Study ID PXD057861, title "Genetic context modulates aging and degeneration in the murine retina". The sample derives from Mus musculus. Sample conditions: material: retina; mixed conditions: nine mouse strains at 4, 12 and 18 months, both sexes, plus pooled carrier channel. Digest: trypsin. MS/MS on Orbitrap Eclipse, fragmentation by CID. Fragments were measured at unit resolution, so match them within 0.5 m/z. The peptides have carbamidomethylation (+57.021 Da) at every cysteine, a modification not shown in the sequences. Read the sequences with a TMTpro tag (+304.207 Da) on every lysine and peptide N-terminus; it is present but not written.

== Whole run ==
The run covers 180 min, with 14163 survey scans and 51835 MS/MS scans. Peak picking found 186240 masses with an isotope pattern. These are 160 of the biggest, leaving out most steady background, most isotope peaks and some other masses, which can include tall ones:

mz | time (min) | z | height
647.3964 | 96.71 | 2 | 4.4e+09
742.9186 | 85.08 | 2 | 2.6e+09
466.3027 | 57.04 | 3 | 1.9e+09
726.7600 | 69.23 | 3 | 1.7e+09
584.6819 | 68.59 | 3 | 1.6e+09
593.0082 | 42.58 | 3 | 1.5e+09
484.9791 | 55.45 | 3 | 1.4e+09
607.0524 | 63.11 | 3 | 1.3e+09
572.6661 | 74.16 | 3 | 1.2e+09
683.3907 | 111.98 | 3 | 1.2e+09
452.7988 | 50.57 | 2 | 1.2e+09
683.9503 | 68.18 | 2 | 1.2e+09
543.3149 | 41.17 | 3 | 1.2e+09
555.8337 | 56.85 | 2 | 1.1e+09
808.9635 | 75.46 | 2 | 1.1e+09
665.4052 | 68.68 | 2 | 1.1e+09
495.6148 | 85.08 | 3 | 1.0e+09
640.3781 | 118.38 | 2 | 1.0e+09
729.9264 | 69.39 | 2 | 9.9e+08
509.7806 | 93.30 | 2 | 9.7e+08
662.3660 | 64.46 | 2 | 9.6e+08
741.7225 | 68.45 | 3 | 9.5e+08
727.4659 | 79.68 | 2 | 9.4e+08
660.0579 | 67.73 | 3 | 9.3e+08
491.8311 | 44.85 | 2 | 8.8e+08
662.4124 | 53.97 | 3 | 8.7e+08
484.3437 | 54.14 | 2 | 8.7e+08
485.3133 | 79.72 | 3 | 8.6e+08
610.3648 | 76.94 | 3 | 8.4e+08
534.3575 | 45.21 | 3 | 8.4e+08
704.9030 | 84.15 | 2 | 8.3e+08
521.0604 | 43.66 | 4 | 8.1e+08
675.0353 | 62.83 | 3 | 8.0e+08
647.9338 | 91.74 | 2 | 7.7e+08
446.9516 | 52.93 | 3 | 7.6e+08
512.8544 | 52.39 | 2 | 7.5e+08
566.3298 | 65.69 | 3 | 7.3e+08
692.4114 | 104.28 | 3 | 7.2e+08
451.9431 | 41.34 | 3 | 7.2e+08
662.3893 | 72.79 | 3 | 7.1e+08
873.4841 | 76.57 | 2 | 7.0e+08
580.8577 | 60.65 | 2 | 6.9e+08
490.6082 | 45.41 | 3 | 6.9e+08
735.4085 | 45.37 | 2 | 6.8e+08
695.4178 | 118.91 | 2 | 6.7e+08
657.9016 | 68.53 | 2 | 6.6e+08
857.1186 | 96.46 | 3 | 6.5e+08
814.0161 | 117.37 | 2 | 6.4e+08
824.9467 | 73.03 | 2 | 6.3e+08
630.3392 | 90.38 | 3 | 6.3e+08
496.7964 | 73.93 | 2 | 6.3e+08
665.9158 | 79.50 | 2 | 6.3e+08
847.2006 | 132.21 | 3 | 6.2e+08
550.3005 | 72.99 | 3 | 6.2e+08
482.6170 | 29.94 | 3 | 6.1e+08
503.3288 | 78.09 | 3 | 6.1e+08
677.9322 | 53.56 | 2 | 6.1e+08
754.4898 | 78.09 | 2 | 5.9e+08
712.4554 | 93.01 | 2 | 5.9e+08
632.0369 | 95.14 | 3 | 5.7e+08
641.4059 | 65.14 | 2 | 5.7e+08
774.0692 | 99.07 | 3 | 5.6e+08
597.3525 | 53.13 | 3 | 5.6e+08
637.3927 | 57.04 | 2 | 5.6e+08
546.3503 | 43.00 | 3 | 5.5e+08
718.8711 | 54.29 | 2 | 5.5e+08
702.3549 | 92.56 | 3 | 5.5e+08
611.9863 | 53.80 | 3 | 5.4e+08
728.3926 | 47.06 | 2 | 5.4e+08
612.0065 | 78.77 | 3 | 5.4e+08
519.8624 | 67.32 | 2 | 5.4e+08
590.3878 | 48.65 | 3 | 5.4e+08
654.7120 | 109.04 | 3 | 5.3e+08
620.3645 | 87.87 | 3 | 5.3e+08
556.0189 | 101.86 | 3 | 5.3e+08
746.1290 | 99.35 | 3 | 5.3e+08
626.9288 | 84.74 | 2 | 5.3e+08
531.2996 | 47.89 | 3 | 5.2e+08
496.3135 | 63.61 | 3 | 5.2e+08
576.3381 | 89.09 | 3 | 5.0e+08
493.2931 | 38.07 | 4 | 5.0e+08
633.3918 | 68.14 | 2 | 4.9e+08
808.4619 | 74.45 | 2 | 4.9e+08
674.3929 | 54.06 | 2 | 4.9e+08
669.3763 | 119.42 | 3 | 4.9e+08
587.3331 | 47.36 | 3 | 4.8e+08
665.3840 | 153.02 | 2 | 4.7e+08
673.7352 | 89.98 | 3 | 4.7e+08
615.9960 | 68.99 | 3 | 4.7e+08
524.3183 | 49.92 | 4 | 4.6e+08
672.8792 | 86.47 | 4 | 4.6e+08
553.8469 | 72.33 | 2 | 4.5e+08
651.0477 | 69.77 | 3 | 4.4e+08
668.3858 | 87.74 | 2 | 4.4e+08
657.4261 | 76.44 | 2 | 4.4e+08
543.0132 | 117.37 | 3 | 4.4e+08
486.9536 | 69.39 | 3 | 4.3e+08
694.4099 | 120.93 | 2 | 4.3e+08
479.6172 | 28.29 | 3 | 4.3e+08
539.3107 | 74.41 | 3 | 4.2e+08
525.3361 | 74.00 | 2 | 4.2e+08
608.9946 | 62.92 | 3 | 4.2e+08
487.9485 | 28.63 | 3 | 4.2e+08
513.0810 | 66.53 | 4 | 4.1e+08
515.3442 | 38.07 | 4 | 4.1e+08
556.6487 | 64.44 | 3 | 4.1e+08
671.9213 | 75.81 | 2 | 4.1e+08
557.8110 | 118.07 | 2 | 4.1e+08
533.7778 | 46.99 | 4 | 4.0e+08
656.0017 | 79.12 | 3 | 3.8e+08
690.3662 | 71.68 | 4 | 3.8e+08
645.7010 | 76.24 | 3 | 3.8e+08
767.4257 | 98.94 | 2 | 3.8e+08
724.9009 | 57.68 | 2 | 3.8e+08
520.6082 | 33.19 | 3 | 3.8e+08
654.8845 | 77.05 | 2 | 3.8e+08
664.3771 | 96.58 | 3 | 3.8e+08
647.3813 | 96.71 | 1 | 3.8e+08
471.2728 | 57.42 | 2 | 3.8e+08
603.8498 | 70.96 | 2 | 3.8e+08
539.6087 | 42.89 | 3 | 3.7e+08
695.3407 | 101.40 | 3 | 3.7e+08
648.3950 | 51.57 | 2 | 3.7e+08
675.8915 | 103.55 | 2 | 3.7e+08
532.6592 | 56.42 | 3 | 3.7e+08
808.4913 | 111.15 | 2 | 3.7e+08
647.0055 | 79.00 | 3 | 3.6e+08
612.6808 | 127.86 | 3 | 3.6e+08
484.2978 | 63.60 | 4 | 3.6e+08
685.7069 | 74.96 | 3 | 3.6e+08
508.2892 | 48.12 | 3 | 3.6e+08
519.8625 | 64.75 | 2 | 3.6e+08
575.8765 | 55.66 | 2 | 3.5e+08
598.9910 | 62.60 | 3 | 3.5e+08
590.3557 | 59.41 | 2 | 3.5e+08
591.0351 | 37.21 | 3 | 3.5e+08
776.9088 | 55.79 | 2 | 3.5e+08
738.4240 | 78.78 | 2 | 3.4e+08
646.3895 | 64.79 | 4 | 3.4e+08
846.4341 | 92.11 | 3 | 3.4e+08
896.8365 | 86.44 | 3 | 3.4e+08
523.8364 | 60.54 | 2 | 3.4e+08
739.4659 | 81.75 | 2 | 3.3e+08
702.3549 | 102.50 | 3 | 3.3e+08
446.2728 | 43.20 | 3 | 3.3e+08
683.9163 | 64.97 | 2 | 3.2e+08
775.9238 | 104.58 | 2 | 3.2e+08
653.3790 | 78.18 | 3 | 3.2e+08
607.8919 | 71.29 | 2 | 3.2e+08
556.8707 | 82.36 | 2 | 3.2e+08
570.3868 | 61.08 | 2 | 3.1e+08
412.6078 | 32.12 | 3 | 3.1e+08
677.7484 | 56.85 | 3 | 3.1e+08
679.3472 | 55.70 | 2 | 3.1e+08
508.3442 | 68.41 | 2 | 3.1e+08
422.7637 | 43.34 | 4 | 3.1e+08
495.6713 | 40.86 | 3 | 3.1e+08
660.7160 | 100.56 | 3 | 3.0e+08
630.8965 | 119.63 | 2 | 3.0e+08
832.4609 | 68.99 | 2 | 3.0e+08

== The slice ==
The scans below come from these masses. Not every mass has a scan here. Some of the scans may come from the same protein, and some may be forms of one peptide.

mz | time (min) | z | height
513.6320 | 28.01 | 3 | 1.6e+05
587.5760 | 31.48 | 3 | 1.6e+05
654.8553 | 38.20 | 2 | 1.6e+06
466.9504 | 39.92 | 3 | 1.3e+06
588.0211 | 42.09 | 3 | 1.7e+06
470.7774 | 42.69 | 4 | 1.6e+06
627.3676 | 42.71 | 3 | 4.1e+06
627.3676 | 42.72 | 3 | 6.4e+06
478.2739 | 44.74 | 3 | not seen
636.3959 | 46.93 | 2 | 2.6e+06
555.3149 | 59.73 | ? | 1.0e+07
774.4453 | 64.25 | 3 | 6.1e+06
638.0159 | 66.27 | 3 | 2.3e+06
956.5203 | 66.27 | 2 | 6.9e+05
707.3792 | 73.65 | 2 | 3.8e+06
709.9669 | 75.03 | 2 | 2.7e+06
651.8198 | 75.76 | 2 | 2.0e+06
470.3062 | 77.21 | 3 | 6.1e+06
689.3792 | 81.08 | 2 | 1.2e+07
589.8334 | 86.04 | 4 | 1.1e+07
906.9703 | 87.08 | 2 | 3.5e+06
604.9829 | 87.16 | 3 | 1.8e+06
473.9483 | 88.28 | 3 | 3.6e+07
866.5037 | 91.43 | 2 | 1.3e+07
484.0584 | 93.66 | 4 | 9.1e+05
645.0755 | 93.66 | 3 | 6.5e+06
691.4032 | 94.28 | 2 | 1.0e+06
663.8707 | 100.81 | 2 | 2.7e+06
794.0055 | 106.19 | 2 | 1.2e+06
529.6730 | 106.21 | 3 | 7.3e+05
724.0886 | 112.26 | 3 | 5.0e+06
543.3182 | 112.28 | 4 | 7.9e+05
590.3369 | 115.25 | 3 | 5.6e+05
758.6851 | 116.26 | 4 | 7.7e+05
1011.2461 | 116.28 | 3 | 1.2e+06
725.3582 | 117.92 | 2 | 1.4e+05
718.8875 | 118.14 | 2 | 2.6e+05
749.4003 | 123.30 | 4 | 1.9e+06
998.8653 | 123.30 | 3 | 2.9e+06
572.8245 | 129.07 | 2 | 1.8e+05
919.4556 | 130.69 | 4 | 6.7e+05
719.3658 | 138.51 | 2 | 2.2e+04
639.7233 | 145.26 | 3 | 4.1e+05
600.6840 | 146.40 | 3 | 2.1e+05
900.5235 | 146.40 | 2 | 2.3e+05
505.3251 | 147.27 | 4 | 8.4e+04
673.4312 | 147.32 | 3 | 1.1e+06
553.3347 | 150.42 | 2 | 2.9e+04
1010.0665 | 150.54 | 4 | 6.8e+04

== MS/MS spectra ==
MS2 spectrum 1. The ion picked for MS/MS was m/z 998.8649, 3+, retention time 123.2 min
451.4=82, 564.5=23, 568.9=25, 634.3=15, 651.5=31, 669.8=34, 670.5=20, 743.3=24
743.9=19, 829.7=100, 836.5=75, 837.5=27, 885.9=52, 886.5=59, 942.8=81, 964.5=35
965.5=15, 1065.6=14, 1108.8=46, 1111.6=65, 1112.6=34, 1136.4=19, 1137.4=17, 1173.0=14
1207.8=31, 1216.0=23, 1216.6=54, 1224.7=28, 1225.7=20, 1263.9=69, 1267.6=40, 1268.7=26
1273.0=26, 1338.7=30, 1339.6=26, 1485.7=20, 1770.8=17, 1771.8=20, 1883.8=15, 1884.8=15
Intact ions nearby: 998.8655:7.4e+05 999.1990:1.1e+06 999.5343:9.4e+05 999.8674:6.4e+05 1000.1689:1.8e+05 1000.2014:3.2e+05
Sequence: SVDETTQAMAFDGIIFQGQSLK - secure
Protein: Splicing factor U2AF 65 kDa subunit (U2af2, P26369)
Identified fragments:
b(13)++: 829.7
y(1): 451.4
b(15)++: 942.8
y(5): 836.5
b(21)-H2O++: 1263.9
y(7): 1111.6
b(14)++: 885.9
b(18)++: 1108.8
b(9): 1267.6
y(6): 964.5
y(7) isotope: 1112.6
y(9)++ or b(10)++: 669.8
y(3): 651.5
b(10): 1338.7
y(8): 1224.7
y(5) isotope: 837.5
b(21)++: 1273.0
b(9) isotope: 1268.7
b(10) isotope: 1339.6
b(8)++: 568.9
b(11)++: 743.3
y(2): 564.5
b(20)++: 1216.0
b(14) isotope: 1771.8
y(8) isotope: 1225.7
b(11): 1485.7
b(14): 1770.8
b(19)++: 1173.0
b(7): 1065.6

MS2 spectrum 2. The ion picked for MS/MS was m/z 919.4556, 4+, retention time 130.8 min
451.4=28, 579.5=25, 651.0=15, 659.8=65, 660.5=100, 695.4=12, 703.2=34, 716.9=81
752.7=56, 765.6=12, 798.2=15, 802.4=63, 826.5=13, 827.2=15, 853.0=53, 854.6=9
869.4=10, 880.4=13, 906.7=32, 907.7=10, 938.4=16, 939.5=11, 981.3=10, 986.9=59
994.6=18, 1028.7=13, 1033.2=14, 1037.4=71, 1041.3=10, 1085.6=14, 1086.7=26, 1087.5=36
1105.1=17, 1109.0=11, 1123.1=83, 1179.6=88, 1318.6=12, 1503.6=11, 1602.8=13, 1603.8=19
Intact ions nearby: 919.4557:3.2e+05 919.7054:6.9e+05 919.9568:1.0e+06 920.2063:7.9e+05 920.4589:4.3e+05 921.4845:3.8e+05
Sequence: QYVDQFGFDVVTCCGYLPQVNDWQK - secure
Protein: Ketosamine-3-kinase (Fn3krp, Q8K274)
Identified fragments:
y(14)++: 1037.4
y(8)++: 659.8
y(13)++: 986.9
y(12)++: 906.7
y(1): 451.4
y(15)++: 1086.7
y(2): 579.5
b(24)-H2O++: 1603.8
y(5): 994.6
b(5): 938.4
y(10)++: 798.2
b(6): 1085.6
b(11): 1602.8
y(4): 880.4
y(11)++: 826.5
y(3): 765.6
b(3): 695.4
b(5) isotope: 939.5
b(10): 1503.6
b(15)++: 1041.3

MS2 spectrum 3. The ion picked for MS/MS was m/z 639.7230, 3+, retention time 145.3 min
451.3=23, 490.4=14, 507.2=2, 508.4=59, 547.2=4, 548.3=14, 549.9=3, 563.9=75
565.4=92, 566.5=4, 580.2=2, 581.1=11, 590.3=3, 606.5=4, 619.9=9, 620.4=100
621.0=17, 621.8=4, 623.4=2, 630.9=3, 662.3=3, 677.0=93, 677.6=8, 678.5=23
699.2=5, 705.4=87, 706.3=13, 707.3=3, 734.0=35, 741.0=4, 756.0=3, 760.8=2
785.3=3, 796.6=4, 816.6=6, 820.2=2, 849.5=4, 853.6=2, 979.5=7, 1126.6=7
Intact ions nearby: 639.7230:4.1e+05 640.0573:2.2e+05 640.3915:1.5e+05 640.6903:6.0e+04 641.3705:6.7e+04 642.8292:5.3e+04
Sequence: IMAPVYFILGGK - secure
Protein: Acid ceramidase (Asah1, Q9WV54)
Identified fragments:
b(3) or b(8)++: 620.4
b(9)++: 677.0
y(3): 565.4
b(10)++: 705.4
b(7)++: 563.9
y(2): 508.4
b(11)++: 734.0
y(4): 678.5
y(1): 451.3
y(3)-NH3: 548.3
y(2)-H2O or b(6)++: 490.4
b(6): 979.5
b(7): 1126.6
b(5): 816.6
y(3) isotope: 566.5

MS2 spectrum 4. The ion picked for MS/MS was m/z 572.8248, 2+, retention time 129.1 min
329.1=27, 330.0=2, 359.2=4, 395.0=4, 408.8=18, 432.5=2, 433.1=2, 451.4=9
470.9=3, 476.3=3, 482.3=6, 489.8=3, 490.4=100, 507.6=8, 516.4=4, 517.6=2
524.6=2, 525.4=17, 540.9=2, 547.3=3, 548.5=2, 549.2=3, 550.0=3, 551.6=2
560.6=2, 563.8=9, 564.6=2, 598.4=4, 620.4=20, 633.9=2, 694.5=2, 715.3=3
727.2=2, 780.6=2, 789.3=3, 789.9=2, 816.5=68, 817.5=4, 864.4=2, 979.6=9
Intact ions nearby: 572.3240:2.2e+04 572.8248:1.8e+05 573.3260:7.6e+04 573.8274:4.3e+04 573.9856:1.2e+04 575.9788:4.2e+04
Sequence: IMAPVYF - secure
Protein: Acid ceramidase (Asah1, Q9WV54)
Identified fragments:
b(5): 816.5
y(2): 329.1
b(3): 620.4
y(4): 525.4
b(6): 979.6
prec-H2O++: 563.8
b(5) isotope: 817.5
b(2): 549.2

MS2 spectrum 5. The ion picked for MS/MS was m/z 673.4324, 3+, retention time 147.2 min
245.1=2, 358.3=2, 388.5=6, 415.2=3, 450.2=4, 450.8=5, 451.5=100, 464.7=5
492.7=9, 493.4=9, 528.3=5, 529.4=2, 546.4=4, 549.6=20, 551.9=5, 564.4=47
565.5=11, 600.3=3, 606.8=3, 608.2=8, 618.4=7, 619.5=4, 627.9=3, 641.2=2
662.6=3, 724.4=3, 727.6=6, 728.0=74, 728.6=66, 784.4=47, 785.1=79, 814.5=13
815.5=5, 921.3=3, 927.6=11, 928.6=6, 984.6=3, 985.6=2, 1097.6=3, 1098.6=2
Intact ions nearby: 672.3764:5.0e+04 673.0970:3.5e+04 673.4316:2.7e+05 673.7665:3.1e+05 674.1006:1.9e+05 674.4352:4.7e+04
Sequence: ISLPVIGLDELLK - secure
Protein: Sarcoplasmic/endoplasmic reticulum calcium ATPase 1 (Atp2a1, Q8R429)
Identified fragments:
y(1): 451.5
b(11)++: 728.0
y(2): 564.4
b(12)++: 784.4
b(8)++: 549.6
b(5): 814.5
b(6): 927.6
y(2) isotope: 565.5
b(7)++: 492.7
b(3): 618.4
b(6) isotope: 928.6
b(5) isotope: 815.5
b(7): 984.6
b(3)-H2O: 600.3
b(8): 1097.6
b(9)++: 606.8
b(7) isotope: 985.6
b(8) isotope: 1098.6

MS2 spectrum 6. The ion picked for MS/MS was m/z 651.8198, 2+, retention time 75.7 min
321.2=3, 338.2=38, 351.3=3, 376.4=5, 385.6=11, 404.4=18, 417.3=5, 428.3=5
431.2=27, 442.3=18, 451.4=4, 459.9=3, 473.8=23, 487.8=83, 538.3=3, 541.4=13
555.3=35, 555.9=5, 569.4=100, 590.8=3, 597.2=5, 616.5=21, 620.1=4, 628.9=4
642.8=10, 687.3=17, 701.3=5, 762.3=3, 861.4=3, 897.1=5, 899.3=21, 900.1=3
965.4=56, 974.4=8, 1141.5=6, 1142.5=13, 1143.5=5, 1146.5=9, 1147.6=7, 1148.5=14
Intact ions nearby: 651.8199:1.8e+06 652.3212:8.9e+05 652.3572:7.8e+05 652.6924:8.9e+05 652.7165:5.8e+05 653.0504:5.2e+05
Sequence: VHCCLYF - secure
Protein: Septin-5 (Septin5, Q9Z2Q6) (or a close relative)
Identified fragments:
b(6)++: 569.4
b(5)++: 487.8
b(4)++: 431.2
y(6): 899.3
y(3): 442.3
b(1): 404.4
b(2): 541.4
prec-H2O++: 642.8
b(5): 974.4
a(1): 376.4
b(3): 701.3
y(5): 762.3
y(6) isotope: 900.1
b(4): 861.4

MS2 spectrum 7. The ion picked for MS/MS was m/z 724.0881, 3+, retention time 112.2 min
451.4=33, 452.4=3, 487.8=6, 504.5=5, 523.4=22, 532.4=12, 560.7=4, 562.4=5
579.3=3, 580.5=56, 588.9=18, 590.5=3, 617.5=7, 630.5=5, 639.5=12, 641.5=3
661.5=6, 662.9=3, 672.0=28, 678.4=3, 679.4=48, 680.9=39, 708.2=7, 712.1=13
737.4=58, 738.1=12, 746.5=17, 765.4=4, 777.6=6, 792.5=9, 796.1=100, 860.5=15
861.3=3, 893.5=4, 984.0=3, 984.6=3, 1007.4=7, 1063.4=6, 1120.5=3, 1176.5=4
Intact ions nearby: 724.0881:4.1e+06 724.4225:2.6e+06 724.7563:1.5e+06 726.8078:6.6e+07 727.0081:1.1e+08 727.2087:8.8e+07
Sequence: VGEATETALTTLVEK - secure
Protein: Sarcoplasmic/endoplasmic reticulum calcium ATPase 1 (Atp2a1, Q8R429)
Identified fragments:
b(13)++: 796.1
b(12)-H2O++: 737.4
y(2): 580.5
y(3): 679.4
b(11)-H2O++: 680.9
y(1): 451.4
b(8)-H2O++: 523.4
b(9)++: 588.9
b(12)++ or y(11)-H2O++: 746.5
b(14)++: 860.5
b(8)++: 532.4
b(10)++: 639.5
y(4): 792.5
b(7)-H2O++: 487.8
b(8): 1063.4
b(10)-H2O++: 630.5
y(5): 893.5
b(9): 1176.5
y(1) isotope: 452.4

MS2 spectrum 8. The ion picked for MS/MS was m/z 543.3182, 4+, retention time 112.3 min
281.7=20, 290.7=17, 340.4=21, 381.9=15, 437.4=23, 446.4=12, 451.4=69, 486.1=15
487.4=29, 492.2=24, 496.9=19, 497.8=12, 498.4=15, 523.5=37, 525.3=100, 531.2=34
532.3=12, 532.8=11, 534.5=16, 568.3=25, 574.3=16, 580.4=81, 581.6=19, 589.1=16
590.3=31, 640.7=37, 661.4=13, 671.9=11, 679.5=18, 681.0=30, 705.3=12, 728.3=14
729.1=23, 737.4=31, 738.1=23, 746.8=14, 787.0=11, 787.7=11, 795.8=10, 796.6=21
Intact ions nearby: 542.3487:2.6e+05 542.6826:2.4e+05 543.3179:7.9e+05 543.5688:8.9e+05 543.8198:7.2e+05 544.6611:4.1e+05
Same neutral mass as scan 7, in a different charge state and at about the same time. Recurring here: scan 7's b(9)++, y(1), y(2) and y(3).
Sequence: VGEATETALTTLVEK - secure
Protein: Sarcoplasmic/endoplasmic reticulum calcium ATPase 1 (Atp2a1, Q8R429)
Identified fragments:
y(2): 580.4
y(1): 451.4
b(8)-H2O++: 523.5
y(9)++: 640.7
b(3) or y(8)++: 590.3
b(12)-H2O++: 737.4
y(3)++: 340.4
b(7)++: 496.9
y(3): 679.5
b(9)++: 589.1
b(4): 661.4
y(10)++: 705.3

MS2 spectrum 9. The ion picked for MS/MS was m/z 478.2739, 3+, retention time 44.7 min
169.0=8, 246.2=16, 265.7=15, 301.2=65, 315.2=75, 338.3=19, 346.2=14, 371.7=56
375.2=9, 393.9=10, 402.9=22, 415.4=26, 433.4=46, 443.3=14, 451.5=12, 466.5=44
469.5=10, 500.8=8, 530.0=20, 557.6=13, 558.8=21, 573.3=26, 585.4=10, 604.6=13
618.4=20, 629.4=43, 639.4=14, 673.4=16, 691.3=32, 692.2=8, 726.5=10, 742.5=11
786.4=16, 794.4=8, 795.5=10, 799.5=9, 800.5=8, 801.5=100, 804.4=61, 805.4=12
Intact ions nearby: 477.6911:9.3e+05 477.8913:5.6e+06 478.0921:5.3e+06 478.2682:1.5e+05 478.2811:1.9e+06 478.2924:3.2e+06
Sequence: QPVLSQTEAR - secure
Protein: Proteasome subunit beta type-4 (Psmb4, P99026)
Identified fragments:
b(3)++: 315.2
y(7): 804.4
b(4)++: 371.7
b(3): 629.4
y(6): 691.3
b(5)++: 415.4
y(7)++: 402.9
b(7)++: 530.0
y(7)-H2O: 786.4
y(2): 246.2
y(6)++: 346.2
y(8)-H2O++: 443.3
y(7) isotope: 805.4
b(4): 742.5
b(8)-H2O++: 585.4
y(3): 375.2
y(9)++: 500.8
y(6) isotope: 692.2

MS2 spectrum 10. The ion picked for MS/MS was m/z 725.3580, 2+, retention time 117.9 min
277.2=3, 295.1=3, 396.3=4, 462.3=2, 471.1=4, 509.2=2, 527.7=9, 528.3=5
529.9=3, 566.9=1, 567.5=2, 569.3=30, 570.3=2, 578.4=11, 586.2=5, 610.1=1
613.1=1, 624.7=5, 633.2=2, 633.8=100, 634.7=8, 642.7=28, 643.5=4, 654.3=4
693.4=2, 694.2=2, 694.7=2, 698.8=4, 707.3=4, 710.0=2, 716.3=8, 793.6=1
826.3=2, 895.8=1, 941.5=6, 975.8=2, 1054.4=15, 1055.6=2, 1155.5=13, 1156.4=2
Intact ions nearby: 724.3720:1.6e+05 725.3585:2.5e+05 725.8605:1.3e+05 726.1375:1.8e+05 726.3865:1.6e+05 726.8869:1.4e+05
Sequence: DFSATDLTEF - secure
Protein: 3-ketoacyl-CoA thiolase, mitochondrial (Acaa2, Q8BWT1)
Identified fragments:
b(7): 1054.4
b(8): 1155.5
prec-H2O++: 716.3
b(6): 941.5
y(3): 396.3
b(3): 654.3
y(2)-H2O: 277.2
y(2): 295.1
b(5): 826.3
b(8) isotope: 1156.4
y(4): 509.2

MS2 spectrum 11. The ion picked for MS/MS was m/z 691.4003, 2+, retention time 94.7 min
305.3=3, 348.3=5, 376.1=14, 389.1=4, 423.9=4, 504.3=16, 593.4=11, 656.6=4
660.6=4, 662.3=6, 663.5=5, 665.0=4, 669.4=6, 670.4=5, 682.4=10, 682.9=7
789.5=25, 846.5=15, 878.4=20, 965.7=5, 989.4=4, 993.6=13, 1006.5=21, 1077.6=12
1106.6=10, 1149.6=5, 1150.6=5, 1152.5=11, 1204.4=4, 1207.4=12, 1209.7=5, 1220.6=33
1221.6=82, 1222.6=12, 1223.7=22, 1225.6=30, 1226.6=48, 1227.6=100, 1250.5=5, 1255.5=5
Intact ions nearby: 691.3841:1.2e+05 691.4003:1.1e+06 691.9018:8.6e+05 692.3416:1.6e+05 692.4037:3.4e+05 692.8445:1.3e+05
Sequence: AQWVGFITR - secure
Protein: Acid ceramidase (Asah1, Q9WV54)
Identified fragments:
b(4): 789.5
y(8): 1006.5
y(7): 878.4
b(2): 504.3
b(5): 846.5
b(1): 376.1
b(6): 993.6
b(8): 1207.4
y(5): 593.4
prec-H2O++: 682.4
b(7): 1106.6
a(3): 662.3
a(1): 348.3
y(8)-NH3: 989.4
y(3): 389.1

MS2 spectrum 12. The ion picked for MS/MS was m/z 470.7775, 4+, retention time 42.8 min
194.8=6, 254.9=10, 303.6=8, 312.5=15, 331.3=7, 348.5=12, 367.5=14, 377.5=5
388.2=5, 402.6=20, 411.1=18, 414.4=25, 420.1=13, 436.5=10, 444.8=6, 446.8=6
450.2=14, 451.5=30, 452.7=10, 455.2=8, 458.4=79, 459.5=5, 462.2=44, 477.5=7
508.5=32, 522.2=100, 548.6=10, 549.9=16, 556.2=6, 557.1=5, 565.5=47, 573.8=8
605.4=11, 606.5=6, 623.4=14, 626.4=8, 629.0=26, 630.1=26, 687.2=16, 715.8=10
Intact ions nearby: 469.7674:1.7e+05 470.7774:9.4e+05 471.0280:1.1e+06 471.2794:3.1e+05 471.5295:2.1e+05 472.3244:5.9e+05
Sequence: SRPLNAVSQDGK - secure
Protein: Y-box-binding protein 3 (Ybx3, Q9JKB3)
Identified fragments:
b(7)++: 522.2
b(8)++: 565.5
y(2): 508.5
y(1): 451.5
b(10)++: 687.2
y(3)++: 312.5
y(3): 623.4
y(5)++: 420.1
y(1) isotope: 452.7
b(2): 548.6
y(2)++: 254.9
b(11)++: 715.8

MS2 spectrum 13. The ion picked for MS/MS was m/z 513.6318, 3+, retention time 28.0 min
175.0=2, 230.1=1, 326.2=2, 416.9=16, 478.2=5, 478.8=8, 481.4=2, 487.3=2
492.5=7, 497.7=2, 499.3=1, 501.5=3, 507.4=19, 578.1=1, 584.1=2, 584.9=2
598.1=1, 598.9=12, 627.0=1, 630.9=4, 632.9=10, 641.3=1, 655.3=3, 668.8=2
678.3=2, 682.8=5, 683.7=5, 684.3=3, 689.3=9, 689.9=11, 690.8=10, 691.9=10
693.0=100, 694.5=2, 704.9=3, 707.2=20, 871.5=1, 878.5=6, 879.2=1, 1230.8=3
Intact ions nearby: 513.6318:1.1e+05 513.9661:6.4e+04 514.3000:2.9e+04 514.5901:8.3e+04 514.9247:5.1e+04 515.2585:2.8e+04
Sequence: SDAEGKPAR - secure
Protein: Transcription elongation factor A protein-like 5 (Tceal5, Q8CCT4)
Identified fragments:
b(4): 707.2
b(2): 507.4
y(5)++: 416.9
b(6)++: 598.9
b(4)-H2O: 689.3
b(8)++: 682.8
y(3)-NH3: 326.2
y(1): 175.0

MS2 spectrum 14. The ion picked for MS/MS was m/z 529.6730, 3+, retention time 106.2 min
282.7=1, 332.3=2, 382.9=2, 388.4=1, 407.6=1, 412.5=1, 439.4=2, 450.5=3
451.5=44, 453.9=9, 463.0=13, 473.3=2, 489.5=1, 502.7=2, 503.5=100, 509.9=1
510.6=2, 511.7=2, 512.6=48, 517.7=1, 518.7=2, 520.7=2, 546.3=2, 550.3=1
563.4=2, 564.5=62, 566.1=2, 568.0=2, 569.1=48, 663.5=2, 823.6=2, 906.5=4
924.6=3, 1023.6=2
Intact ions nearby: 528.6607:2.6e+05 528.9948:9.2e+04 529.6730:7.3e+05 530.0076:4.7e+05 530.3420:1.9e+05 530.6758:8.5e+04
Sequence: IYELTVLK - secure
Protein: CUGBP Elav-like family member 4 (Celf4, Q7TSY6) (or a close relative)
Identified fragments:
b(6)-H2O++: 503.5
y(2): 564.5
b(7)++: 569.1
b(6)++: 512.6
y(1): 451.5
b(5)++: 463.0
b(5)-H2O++: 453.9
b(5)-H2O: 906.5
b(5): 924.6
y(3): 663.5
b(2)-H2O: 563.4
b(4): 823.6
b(6): 1023.6

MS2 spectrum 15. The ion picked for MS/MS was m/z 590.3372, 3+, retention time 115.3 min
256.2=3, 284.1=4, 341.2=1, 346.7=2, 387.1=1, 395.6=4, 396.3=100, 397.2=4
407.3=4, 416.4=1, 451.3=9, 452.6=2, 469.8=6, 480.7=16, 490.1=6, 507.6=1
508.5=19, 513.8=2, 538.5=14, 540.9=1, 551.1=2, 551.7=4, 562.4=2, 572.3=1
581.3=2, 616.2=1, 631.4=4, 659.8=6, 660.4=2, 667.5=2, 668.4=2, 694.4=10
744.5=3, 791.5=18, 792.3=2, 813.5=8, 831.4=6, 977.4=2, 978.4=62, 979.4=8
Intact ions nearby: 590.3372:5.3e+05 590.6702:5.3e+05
Sequence: LYYSFPWGK - secure
Protein: DNA polymerase subunit gamma-2 (Polg2, Q9QZM2)
Identified fragments:
y(4)++: 396.3
b(5): 978.4
y(2): 508.5
y(4): 791.5
b(5)-H2O++: 480.7
b(6)++: 538.5
y(3): 694.4
y(1): 451.3
b(5) isotope: 979.4
b(4)-H2O: 813.5
b(4): 831.4
b(8)++: 659.8
y(5)++: 469.8
b(7)++: 631.4
b(4)-H2O++: 407.3
b(3): 744.5
y(4) isotope: 792.3
b(2): 581.3

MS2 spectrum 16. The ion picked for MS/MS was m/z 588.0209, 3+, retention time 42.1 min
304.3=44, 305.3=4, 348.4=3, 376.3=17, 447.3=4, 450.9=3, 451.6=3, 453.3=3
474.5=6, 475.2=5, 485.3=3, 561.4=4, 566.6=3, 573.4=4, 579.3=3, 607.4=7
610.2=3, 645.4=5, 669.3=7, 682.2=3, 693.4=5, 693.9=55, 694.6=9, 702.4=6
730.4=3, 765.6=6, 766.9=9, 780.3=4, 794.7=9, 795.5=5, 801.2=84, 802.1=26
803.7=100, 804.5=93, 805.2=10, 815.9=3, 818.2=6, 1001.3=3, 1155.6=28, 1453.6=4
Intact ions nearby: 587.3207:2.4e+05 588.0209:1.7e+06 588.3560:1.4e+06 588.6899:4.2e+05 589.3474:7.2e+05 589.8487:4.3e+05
Sequence: APATGPVAADKR - secure
Protein: Potassium/sodium hyperpolarization-activated cyclic nucleotide-gated channel 1 (Hcn1, O88704)
Identified fragments:
y(11)++: 693.9
y(2)++: 304.3
b(10): 1155.6
b(1): 376.3
b(11)++: 794.7
y(2): 607.4
b(5): 702.4
y(9)++: 610.2
b(8)++: 485.3

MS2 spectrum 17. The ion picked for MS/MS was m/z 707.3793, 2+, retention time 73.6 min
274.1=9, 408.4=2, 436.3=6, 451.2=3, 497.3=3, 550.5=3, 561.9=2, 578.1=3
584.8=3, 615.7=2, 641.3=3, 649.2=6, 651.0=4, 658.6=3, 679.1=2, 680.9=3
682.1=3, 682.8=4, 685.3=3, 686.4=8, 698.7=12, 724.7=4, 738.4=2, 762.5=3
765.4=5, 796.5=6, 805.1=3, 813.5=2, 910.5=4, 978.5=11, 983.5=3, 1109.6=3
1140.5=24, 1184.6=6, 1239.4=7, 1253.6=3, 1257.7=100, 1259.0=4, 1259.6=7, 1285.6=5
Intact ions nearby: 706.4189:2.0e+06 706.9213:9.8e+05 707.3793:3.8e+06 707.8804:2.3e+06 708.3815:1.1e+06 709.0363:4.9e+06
Sequence: MNVFNTEVR - secure
Protein: Sarcoplasmic/endoplasmic reticulum calcium ATPase 1 (Atp2a1, Q8R429)
Identified fragments:
b(7): 1140.5
prec-H2O++: 698.7
y(8): 978.5
y(2): 274.1
b(8): 1239.4
b(3): 649.2
b(1): 436.3
b(4): 796.5
y(6): 765.4
b(5): 910.5
a(6): 983.5
a(1): 408.4

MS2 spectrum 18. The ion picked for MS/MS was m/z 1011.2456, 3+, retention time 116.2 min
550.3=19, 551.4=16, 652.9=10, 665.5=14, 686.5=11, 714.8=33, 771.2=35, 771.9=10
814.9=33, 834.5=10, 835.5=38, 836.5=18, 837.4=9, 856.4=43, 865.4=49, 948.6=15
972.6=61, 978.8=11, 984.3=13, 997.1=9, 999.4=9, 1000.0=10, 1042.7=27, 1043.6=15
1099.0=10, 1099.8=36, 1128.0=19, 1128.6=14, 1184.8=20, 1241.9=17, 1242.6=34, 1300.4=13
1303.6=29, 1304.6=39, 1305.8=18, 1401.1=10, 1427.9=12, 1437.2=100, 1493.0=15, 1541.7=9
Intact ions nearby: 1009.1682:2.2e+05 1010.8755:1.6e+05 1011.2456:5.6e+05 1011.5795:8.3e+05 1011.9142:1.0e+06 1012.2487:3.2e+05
Sequence: ELRPTLNELGISTPEELGLDKV - probable
Protein: Cytochrome c oxidase subunit 5A, mitochondrial (Cox5a, P12787)
Identified fragments:
b(13)++: 865.4
y(5): 835.5
b(11)++: 771.2
b(12)++: 814.9
b(10)++: 714.8
y(9): 1303.6
b(16)++: 1042.7
b(18)++: 1128.0
y(2): 550.3
y(5) isotope: 836.5
b(20)++: 1241.9
y(6): 948.6
b(7): 1128.6
y(3): 665.5
b(10): 1427.9
b(17)++: 1099.0

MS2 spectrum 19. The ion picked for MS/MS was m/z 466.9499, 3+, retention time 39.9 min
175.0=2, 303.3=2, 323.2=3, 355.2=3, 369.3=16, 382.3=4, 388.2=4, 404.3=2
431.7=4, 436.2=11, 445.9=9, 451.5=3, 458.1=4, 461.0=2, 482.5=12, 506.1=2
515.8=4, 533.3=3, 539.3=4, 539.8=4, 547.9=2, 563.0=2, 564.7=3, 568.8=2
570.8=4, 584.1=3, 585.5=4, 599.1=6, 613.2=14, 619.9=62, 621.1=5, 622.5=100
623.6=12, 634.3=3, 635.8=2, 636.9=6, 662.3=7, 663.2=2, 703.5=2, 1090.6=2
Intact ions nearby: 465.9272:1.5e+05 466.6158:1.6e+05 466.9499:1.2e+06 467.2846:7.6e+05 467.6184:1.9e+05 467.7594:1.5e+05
Sequence: no confident match

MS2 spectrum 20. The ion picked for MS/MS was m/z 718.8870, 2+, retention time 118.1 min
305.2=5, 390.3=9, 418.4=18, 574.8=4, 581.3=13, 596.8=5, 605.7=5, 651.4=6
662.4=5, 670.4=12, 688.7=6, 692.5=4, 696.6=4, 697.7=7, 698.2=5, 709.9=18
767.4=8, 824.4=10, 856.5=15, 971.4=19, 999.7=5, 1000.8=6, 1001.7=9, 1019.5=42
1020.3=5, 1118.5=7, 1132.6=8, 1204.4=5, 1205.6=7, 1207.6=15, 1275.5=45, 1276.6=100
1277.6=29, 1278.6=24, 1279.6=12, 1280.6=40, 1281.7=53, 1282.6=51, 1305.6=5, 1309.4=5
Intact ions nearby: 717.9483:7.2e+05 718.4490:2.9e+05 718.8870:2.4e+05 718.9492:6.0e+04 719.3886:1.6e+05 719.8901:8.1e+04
Sequence: LYWGFFSGR - secure
Protein: Beta-1,3-galactosyltransferase 6 (B3galt6, Q91Z92)
Identified fragments:
y(8): 1019.5
b(5): 971.4
prec-H2O++: 709.9
b(1): 418.4
y(7): 856.5
b(2): 581.3
y(6): 670.4
b(4): 824.4
a(1): 390.3
b(3): 767.4
b(7): 1205.6
b(6): 1118.5
y(8) isotope: 1020.3

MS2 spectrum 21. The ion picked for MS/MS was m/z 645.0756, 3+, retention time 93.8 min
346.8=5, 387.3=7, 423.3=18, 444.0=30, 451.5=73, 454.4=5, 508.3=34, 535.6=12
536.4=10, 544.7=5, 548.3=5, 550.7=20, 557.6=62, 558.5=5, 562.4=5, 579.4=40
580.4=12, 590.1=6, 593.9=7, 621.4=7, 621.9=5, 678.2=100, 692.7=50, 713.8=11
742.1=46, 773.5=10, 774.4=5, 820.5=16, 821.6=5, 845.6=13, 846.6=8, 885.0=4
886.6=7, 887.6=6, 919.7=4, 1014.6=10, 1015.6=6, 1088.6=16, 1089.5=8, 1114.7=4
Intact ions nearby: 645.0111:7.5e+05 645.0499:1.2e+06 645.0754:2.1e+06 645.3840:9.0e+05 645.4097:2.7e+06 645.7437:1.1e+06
Sequence: QIQVLQVQLQK - secure
Protein: Sarcolemmal membrane-associated protein (Slmap, Q3URD3)
Identified fragments:
b(9)++: 678.2
y(1): 451.5
b(7)++: 557.6
y(3): 692.7
b(10)++: 742.1
y(2): 579.4
b(6)++: 508.3
b(5)++: 444.0
y(4): 820.5
y(2) isotope: 580.4
b(6): 1014.6
b(4): 773.5
b(5): 886.6
b(6) isotope: 1015.6
y(2)-NH3: 562.4
b(4) isotope: 774.4
y(3)++: 346.8
y(4) isotope: 821.6
y(5): 919.7

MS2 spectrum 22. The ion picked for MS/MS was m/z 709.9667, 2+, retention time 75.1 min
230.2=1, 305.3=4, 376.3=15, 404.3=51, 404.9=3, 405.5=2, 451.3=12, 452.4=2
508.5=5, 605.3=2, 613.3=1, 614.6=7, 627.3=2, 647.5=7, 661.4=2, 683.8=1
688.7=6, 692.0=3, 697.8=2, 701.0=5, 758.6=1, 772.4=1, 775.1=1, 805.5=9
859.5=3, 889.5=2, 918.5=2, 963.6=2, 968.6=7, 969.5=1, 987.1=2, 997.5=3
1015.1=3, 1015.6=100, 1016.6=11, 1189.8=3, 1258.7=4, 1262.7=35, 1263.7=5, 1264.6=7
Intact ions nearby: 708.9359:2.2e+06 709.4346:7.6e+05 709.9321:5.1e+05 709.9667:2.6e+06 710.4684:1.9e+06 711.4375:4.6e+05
Sequence: VPLTGPVK - secure
Protein: Sarcoplasmic/endoplasmic reticulum calcium ATPase 1 (Atp2a1, Q8R429)
Identified fragments:
y(7): 1015.6
b(1): 404.3
a(1): 376.3
y(1): 451.3
y(7) isotope: 1016.6
y(5): 805.5
b(7): 968.6
b(3): 614.6
y(3): 647.5
prec-H2O++: 701.0
y(7)++: 508.5
y(7)-H2O: 997.5
y(1) isotope: 452.4
b(7) isotope: 969.5

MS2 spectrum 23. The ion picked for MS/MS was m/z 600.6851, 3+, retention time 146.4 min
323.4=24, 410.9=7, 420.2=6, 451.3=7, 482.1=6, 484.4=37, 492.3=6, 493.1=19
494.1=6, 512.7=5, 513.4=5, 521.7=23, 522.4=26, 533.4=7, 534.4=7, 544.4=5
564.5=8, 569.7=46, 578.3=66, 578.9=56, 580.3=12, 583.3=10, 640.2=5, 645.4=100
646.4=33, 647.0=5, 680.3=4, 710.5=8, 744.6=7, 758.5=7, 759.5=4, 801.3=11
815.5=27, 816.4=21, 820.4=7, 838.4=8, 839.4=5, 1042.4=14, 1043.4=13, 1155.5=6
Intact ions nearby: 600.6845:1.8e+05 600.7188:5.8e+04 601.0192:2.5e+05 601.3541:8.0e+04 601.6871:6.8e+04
Sequence: EVFGTFGIPFLLR - secure
Protein: Ubiquitin carboxyl-terminal hydrolase 7 (Usp7, Q6A4J8)
Identified fragments:
y(5): 645.4
b(8)++: 578.3
b(6)-H2O++: 484.4
y(5) isotope: 646.4
y(7): 815.5
y(5)++: 323.4
b(7)++: 521.7
b(6)++: 493.1
b(7): 1042.4
b(5): 838.4
y(6): 758.5
b(2): 533.4
b(5)-H2O: 820.4
b(8): 1155.5
b(7)-H2O++: 512.7
b(5) isotope: 839.4
b(3): 680.3

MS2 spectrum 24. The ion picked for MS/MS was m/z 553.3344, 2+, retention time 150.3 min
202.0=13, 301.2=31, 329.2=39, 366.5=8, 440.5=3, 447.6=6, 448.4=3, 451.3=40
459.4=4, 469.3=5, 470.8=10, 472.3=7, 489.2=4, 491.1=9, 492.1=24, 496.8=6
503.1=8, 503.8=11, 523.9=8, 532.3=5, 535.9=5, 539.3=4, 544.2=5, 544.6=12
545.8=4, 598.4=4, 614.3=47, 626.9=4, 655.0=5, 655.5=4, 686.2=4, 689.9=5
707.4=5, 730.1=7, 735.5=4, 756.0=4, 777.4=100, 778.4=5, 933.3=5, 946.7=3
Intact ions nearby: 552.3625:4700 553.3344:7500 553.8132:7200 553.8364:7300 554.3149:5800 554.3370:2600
Sequence: no peptide assigned

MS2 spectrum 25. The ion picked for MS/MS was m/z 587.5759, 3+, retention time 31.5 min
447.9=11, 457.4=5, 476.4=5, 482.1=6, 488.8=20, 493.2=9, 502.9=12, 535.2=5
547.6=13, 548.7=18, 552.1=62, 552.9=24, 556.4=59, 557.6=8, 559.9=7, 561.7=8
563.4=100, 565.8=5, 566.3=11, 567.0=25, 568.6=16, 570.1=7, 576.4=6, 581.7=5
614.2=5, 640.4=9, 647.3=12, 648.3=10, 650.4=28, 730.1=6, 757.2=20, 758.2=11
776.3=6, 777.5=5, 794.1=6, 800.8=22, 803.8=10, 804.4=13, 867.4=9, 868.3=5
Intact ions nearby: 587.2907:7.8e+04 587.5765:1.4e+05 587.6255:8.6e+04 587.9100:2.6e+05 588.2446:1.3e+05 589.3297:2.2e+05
Sequence: TEDCGHCDFCR - secure
Protein: CXXC-type zinc finger protein 1 (Cxxc1, Q9CWW7)
Identified fragments:
y(8)++: 556.4
b(3): 650.4
y(5): 757.2
b(6)++: 502.9
y(6)++: 447.9
y(5) isotope: 758.2
b(8)++: 640.4
b(5): 867.4
y(3): 482.1
y(7)++: 476.4
b(5) isotope: 868.3
b(2): 535.2

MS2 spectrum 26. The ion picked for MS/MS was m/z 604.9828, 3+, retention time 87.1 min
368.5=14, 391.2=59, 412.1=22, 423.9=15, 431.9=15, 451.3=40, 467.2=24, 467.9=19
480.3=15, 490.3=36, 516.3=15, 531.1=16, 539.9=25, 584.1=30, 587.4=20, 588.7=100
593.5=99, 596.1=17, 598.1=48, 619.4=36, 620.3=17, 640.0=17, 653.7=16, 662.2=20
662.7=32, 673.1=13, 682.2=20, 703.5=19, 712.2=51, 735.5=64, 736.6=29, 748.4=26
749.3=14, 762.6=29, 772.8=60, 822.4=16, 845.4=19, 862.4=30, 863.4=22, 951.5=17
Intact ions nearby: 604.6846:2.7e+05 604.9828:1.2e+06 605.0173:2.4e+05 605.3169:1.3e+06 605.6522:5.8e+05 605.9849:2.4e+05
Sequence: IGIFSENEEVTDR - secure
Protein: Sarcoplasmic/endoplasmic reticulum calcium ATPase 1 (Atp2a1, Q8R429)
Identified fragments:
b(4): 735.5
y(3): 391.2
b(10)++: 712.2
b(8)++: 598.1
y(5): 619.4
y(4): 490.3
b(9)++: 662.7
y(7): 862.4
b(11)++: 762.6
b(4) isotope: 736.6
y(6): 748.4
y(9)++: 539.9
y(7)-NH3: 845.4
b(6): 951.5
y(5) isotope: 620.3
b(5): 822.4
y(7)++: 431.9
y(6) isotope: 749.3

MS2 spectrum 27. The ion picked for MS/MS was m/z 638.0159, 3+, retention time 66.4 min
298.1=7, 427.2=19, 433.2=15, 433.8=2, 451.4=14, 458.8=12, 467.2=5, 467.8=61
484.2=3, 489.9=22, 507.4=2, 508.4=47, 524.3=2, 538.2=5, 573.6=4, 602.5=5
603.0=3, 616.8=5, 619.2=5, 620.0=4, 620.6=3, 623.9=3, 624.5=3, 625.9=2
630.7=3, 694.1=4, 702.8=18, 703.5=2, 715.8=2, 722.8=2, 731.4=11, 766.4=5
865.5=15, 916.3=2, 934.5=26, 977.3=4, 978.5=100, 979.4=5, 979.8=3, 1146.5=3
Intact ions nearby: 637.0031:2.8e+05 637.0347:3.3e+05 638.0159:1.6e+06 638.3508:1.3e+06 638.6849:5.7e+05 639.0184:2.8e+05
Sequence: YGPNELPAEEGK - secure
Protein: Sarcoplasmic/endoplasmic reticulum calcium ATPase 1 (Atp2a1, Q8R429)
Identified fragments:
b(6): 978.5
y(6)++: 467.8
y(2): 508.4
y(6): 934.5
b(6)++: 489.9
b(10)++: 702.8
y(1)-H2O or b(5)++: 433.2
b(5): 865.5
y(1): 451.4
y(6)-H2O++: 458.8
b(11)++: 731.4
y(4): 766.4
b(6) isotope: 979.4
b(8): 1146.5
b(2)-H2O: 507.4
y(7)++: 524.3

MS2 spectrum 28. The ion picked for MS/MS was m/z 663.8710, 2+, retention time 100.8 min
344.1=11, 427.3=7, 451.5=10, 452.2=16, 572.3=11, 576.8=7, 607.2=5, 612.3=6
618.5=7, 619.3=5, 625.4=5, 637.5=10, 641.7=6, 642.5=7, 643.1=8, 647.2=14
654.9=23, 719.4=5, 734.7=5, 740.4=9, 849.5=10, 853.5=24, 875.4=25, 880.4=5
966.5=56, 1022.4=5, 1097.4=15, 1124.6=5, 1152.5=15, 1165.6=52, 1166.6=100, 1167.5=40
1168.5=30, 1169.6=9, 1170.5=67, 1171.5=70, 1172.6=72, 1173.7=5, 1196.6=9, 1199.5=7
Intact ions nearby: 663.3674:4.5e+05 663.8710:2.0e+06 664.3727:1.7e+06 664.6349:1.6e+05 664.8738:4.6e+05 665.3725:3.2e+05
Sequence: FCQLLWR - probable
Identified fragments:
b(5): 966.5
y(6): 875.4
b(4): 853.5
prec-H2O++: 654.9
b(1): 452.2
b(6): 1152.5
y(2)-NH3: 344.1
b(3): 740.4
b(2): 612.3
a(6): 1124.6

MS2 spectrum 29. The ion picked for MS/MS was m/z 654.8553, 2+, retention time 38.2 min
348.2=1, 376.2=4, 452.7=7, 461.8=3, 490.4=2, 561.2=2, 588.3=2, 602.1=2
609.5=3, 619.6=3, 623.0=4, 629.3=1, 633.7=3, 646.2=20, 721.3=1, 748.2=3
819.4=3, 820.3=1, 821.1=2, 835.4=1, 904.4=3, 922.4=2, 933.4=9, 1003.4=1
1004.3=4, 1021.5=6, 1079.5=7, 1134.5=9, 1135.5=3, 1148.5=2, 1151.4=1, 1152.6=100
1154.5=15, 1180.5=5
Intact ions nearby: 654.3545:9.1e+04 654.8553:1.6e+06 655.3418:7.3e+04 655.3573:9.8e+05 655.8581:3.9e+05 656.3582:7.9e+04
Sequence: ANACNSVIR - secure
Protein: Sarcoplasmic/endoplasmic reticulum calcium ATPase 1 (Atp2a1, Q8R429)
Identified fragments:
b(8): 1134.5
y(8): 933.4
b(7): 1021.5
b(1): 376.2
b(7)-NH3: 1004.3
b(8) isotope: 1135.5
b(6)-H2O: 904.4
y(6): 748.2
y(7): 819.4
b(6): 922.4
b(2): 490.4
b(3): 561.2
y(5): 588.3
b(4): 721.3
y(7) isotope: 820.3
a(1): 348.2
b(7)-H2O: 1003.4
b(5): 835.4

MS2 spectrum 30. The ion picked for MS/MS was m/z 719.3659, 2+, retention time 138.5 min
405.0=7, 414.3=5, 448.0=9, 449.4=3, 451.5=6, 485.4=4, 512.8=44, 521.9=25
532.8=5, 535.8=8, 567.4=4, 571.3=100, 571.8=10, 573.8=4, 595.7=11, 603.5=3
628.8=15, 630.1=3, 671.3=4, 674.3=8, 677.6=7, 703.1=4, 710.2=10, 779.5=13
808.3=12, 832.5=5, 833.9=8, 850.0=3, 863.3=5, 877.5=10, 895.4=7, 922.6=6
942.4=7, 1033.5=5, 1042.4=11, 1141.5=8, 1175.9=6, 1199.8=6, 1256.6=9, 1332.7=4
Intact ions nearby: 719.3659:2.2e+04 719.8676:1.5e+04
Sequence: NIFESFVDY - probable
Protein: Ubiquitin carboxyl-terminal hydrolase 7 (Usp7, Q6A4J8)
Identified fragments:
b(4): 808.3
b(6): 1042.4
prec-H2O++: 710.2
b(5)-H2O: 877.5
b(8): 1256.6
b(7): 1141.5
b(5): 895.4

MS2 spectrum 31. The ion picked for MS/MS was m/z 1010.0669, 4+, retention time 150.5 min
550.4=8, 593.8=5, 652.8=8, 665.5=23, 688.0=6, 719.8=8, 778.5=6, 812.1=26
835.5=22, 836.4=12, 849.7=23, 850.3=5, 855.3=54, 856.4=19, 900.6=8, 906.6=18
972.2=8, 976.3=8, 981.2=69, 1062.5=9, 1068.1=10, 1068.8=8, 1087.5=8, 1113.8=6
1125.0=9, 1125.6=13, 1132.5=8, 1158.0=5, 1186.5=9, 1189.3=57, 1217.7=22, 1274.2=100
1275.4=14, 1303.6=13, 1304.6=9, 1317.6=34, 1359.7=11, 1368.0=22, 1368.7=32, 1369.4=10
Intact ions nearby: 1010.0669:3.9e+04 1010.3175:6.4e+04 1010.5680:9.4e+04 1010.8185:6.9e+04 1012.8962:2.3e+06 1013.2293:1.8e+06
Against scan 18, the neutral mass is about 1005.52 Da heavier. Shared peaks include scan 18's y(2), y(3), y(5) and y(9). Shifted by that mass, divided by the ion's charge: that scan's b(10)++ to 1217.7 (b(18)++ here), b(12)++ to 1317.6 (b(20)++ here), b(13)++ to 1368.0 (b(21)++ here).
Sequence: EIYPYVIQELRPTLNELGISTPEELGLDKV - probable
Protein: Cytochrome c oxidase subunit 5A, mitochondrial (Cox5a, P12787)
Identified fragments:
b(11)++: 855.3
b(20)++: 1317.6
y(3): 665.5
y(5): 835.5
b(21)++: 1368.0
b(18)++: 1217.7
y(9): 1303.6
y(5) isotope: 836.4
b(15)++: 1068.1
y(9) isotope: 1304.6
y(2): 550.4
b(16)++: 1132.5
y(4): 778.5

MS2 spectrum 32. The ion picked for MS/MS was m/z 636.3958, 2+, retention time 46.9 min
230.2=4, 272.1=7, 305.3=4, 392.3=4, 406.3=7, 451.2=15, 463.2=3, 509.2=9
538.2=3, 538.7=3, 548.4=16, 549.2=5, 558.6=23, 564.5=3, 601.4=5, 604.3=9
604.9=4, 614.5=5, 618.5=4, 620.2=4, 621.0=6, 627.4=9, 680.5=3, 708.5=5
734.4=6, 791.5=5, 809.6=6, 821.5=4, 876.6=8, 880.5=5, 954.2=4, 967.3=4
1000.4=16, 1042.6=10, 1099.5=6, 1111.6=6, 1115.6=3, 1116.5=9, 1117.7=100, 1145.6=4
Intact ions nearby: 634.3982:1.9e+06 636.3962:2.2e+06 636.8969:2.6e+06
Sequence: SATGLSK - secure
Protein: Splicing factor U2AF 65 kDa subunit (U2af2, P26369)
Identified fragments:
y(1): 451.2
prec-H2O++: 627.4
b(4)-NH3: 604.3
y(5): 809.6
b(5): 734.4
y(4): 708.5
y(6): 880.5
y(5)-H2O: 791.5
b(6): 821.5
b(1): 392.3
b(3): 564.5
b(2): 463.2

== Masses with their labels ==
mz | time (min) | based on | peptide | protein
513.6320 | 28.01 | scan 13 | SDAEGKPAR | Tceal5
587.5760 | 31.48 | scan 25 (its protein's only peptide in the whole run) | TEDCGHCDFCR | Cxxc1 (rests on one peptide)
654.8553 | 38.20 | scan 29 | ANACNSVIR | Atp2a1
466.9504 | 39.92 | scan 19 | unlabelled | -
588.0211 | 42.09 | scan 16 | APATGPVAADKR | Hcn1
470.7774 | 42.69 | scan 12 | SRPLNAVSQDGK | Ybx3
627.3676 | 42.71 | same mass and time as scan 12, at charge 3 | SRPLNAVSQDGK | Ybx3
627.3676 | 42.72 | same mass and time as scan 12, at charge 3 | SRPLNAVSQDGK | Ybx3
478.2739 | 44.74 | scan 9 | QPVLSQTEAR | Psmb4
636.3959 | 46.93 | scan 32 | SATGLSK | U2af2
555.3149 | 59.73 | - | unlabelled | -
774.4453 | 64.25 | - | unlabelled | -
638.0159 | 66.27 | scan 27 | YGPNELPAEEGK | Atp2a1
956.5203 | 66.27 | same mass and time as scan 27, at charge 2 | YGPNELPAEEGK | Atp2a1
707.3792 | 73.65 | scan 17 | MNVFNTEVR | Atp2a1
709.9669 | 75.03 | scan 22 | VPLTGPVK | Atp2a1
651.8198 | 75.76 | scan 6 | VHCCLYF | Septin5 (or a close relative)
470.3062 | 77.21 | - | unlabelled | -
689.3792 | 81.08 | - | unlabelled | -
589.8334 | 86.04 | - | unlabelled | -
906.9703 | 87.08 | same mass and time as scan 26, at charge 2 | IGIFSENEEVTDR | Atp2a1
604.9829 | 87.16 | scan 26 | IGIFSENEEVTDR | Atp2a1
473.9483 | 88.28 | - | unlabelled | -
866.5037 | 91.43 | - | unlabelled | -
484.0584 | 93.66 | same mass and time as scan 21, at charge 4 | QIQVLQVQLQK | Slmap
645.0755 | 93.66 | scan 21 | QIQVLQVQLQK | Slmap
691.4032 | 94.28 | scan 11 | AQWVGFITR | Asah1
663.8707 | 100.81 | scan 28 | FCQLLWR | -
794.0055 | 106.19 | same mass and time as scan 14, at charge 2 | IYELTVLK | Celf4 (or a close relative)
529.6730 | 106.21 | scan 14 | IYELTVLK | Celf4 (or a close relative)
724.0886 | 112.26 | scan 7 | VGEATETALTTLVEK | Atp2a1
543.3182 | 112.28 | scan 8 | VGEATETALTTLVEK | Atp2a1
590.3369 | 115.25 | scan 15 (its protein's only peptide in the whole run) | LYYSFPWGK | Polg2 (rests on one peptide)
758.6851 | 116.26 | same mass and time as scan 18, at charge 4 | ELRPTLNELGISTPEELGLDKV | Cox5a
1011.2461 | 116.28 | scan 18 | ELRPTLNELGISTPEELGLDKV | Cox5a
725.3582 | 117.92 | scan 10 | DFSATDLTEF | Acaa2
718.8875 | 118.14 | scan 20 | LYWGFFSGR | B3galt6
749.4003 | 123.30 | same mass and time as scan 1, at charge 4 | SVDETTQAMAFDGIIFQGQSLK | U2af2
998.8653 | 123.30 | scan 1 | SVDETTQAMAFDGIIFQGQSLK | U2af2
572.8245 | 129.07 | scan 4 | IMAPVYF | Asah1
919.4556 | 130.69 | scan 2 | QYVDQFGFDVVTCCGYLPQVNDWQK | Fn3krp
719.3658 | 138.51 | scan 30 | NIFESFVDY | Usp7
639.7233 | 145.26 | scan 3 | IMAPVYFILGGK | Asah1
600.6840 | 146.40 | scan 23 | EVFGTFGIPFLLR | Usp7
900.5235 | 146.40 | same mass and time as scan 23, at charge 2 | EVFGTFGIPFLLR | Usp7
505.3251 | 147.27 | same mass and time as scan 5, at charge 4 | ISLPVIGLDELLK | Atp2a1
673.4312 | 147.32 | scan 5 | ISLPVIGLDELLK | Atp2a1
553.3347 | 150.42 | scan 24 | unlabelled | -
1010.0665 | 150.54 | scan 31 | EIYPYVIQELRPTLNELGISTPEELGLDKV | Cox5a

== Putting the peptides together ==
- Scans 1 and 32: 2 peptides of Splicing factor U2AF 65 kDa subunit (U2af2, P26369). These scans cover residues 204-225 and 294-300 of its 475 residues.
- Scans 3, 4 and 11: 3 peptides of Acid ceramidase (Asah1, Q9WV54). These scans cover residues 245-253 and 274-285 of its 394 residues.
- Scans 5, 7, 8, 17, 22, 26, 27 and 29: 7 peptides of Sarcoplasmic/endoplasmic reticulum calcium ATPase 1 (Atp2a1, Q8R429). These scans cover residues 36-47, 437-460, 468-476, 535-542, 639-651 and 973-985 of its 994 residues.
- Scans 18 and 31: 2 peptides of Cytochrome c oxidase subunit 5A, mitochondrial (Cox5a, P12787). These scans cover residues 117-146 of its 146 residues.
- Scans 23 and 30: 2 peptides of Ubiquitin carboxyl-terminal hydrolase 7 (Usp7, Q6A4J8). These scans cover residues 360-368 and 999-1011 of its 1103 residues.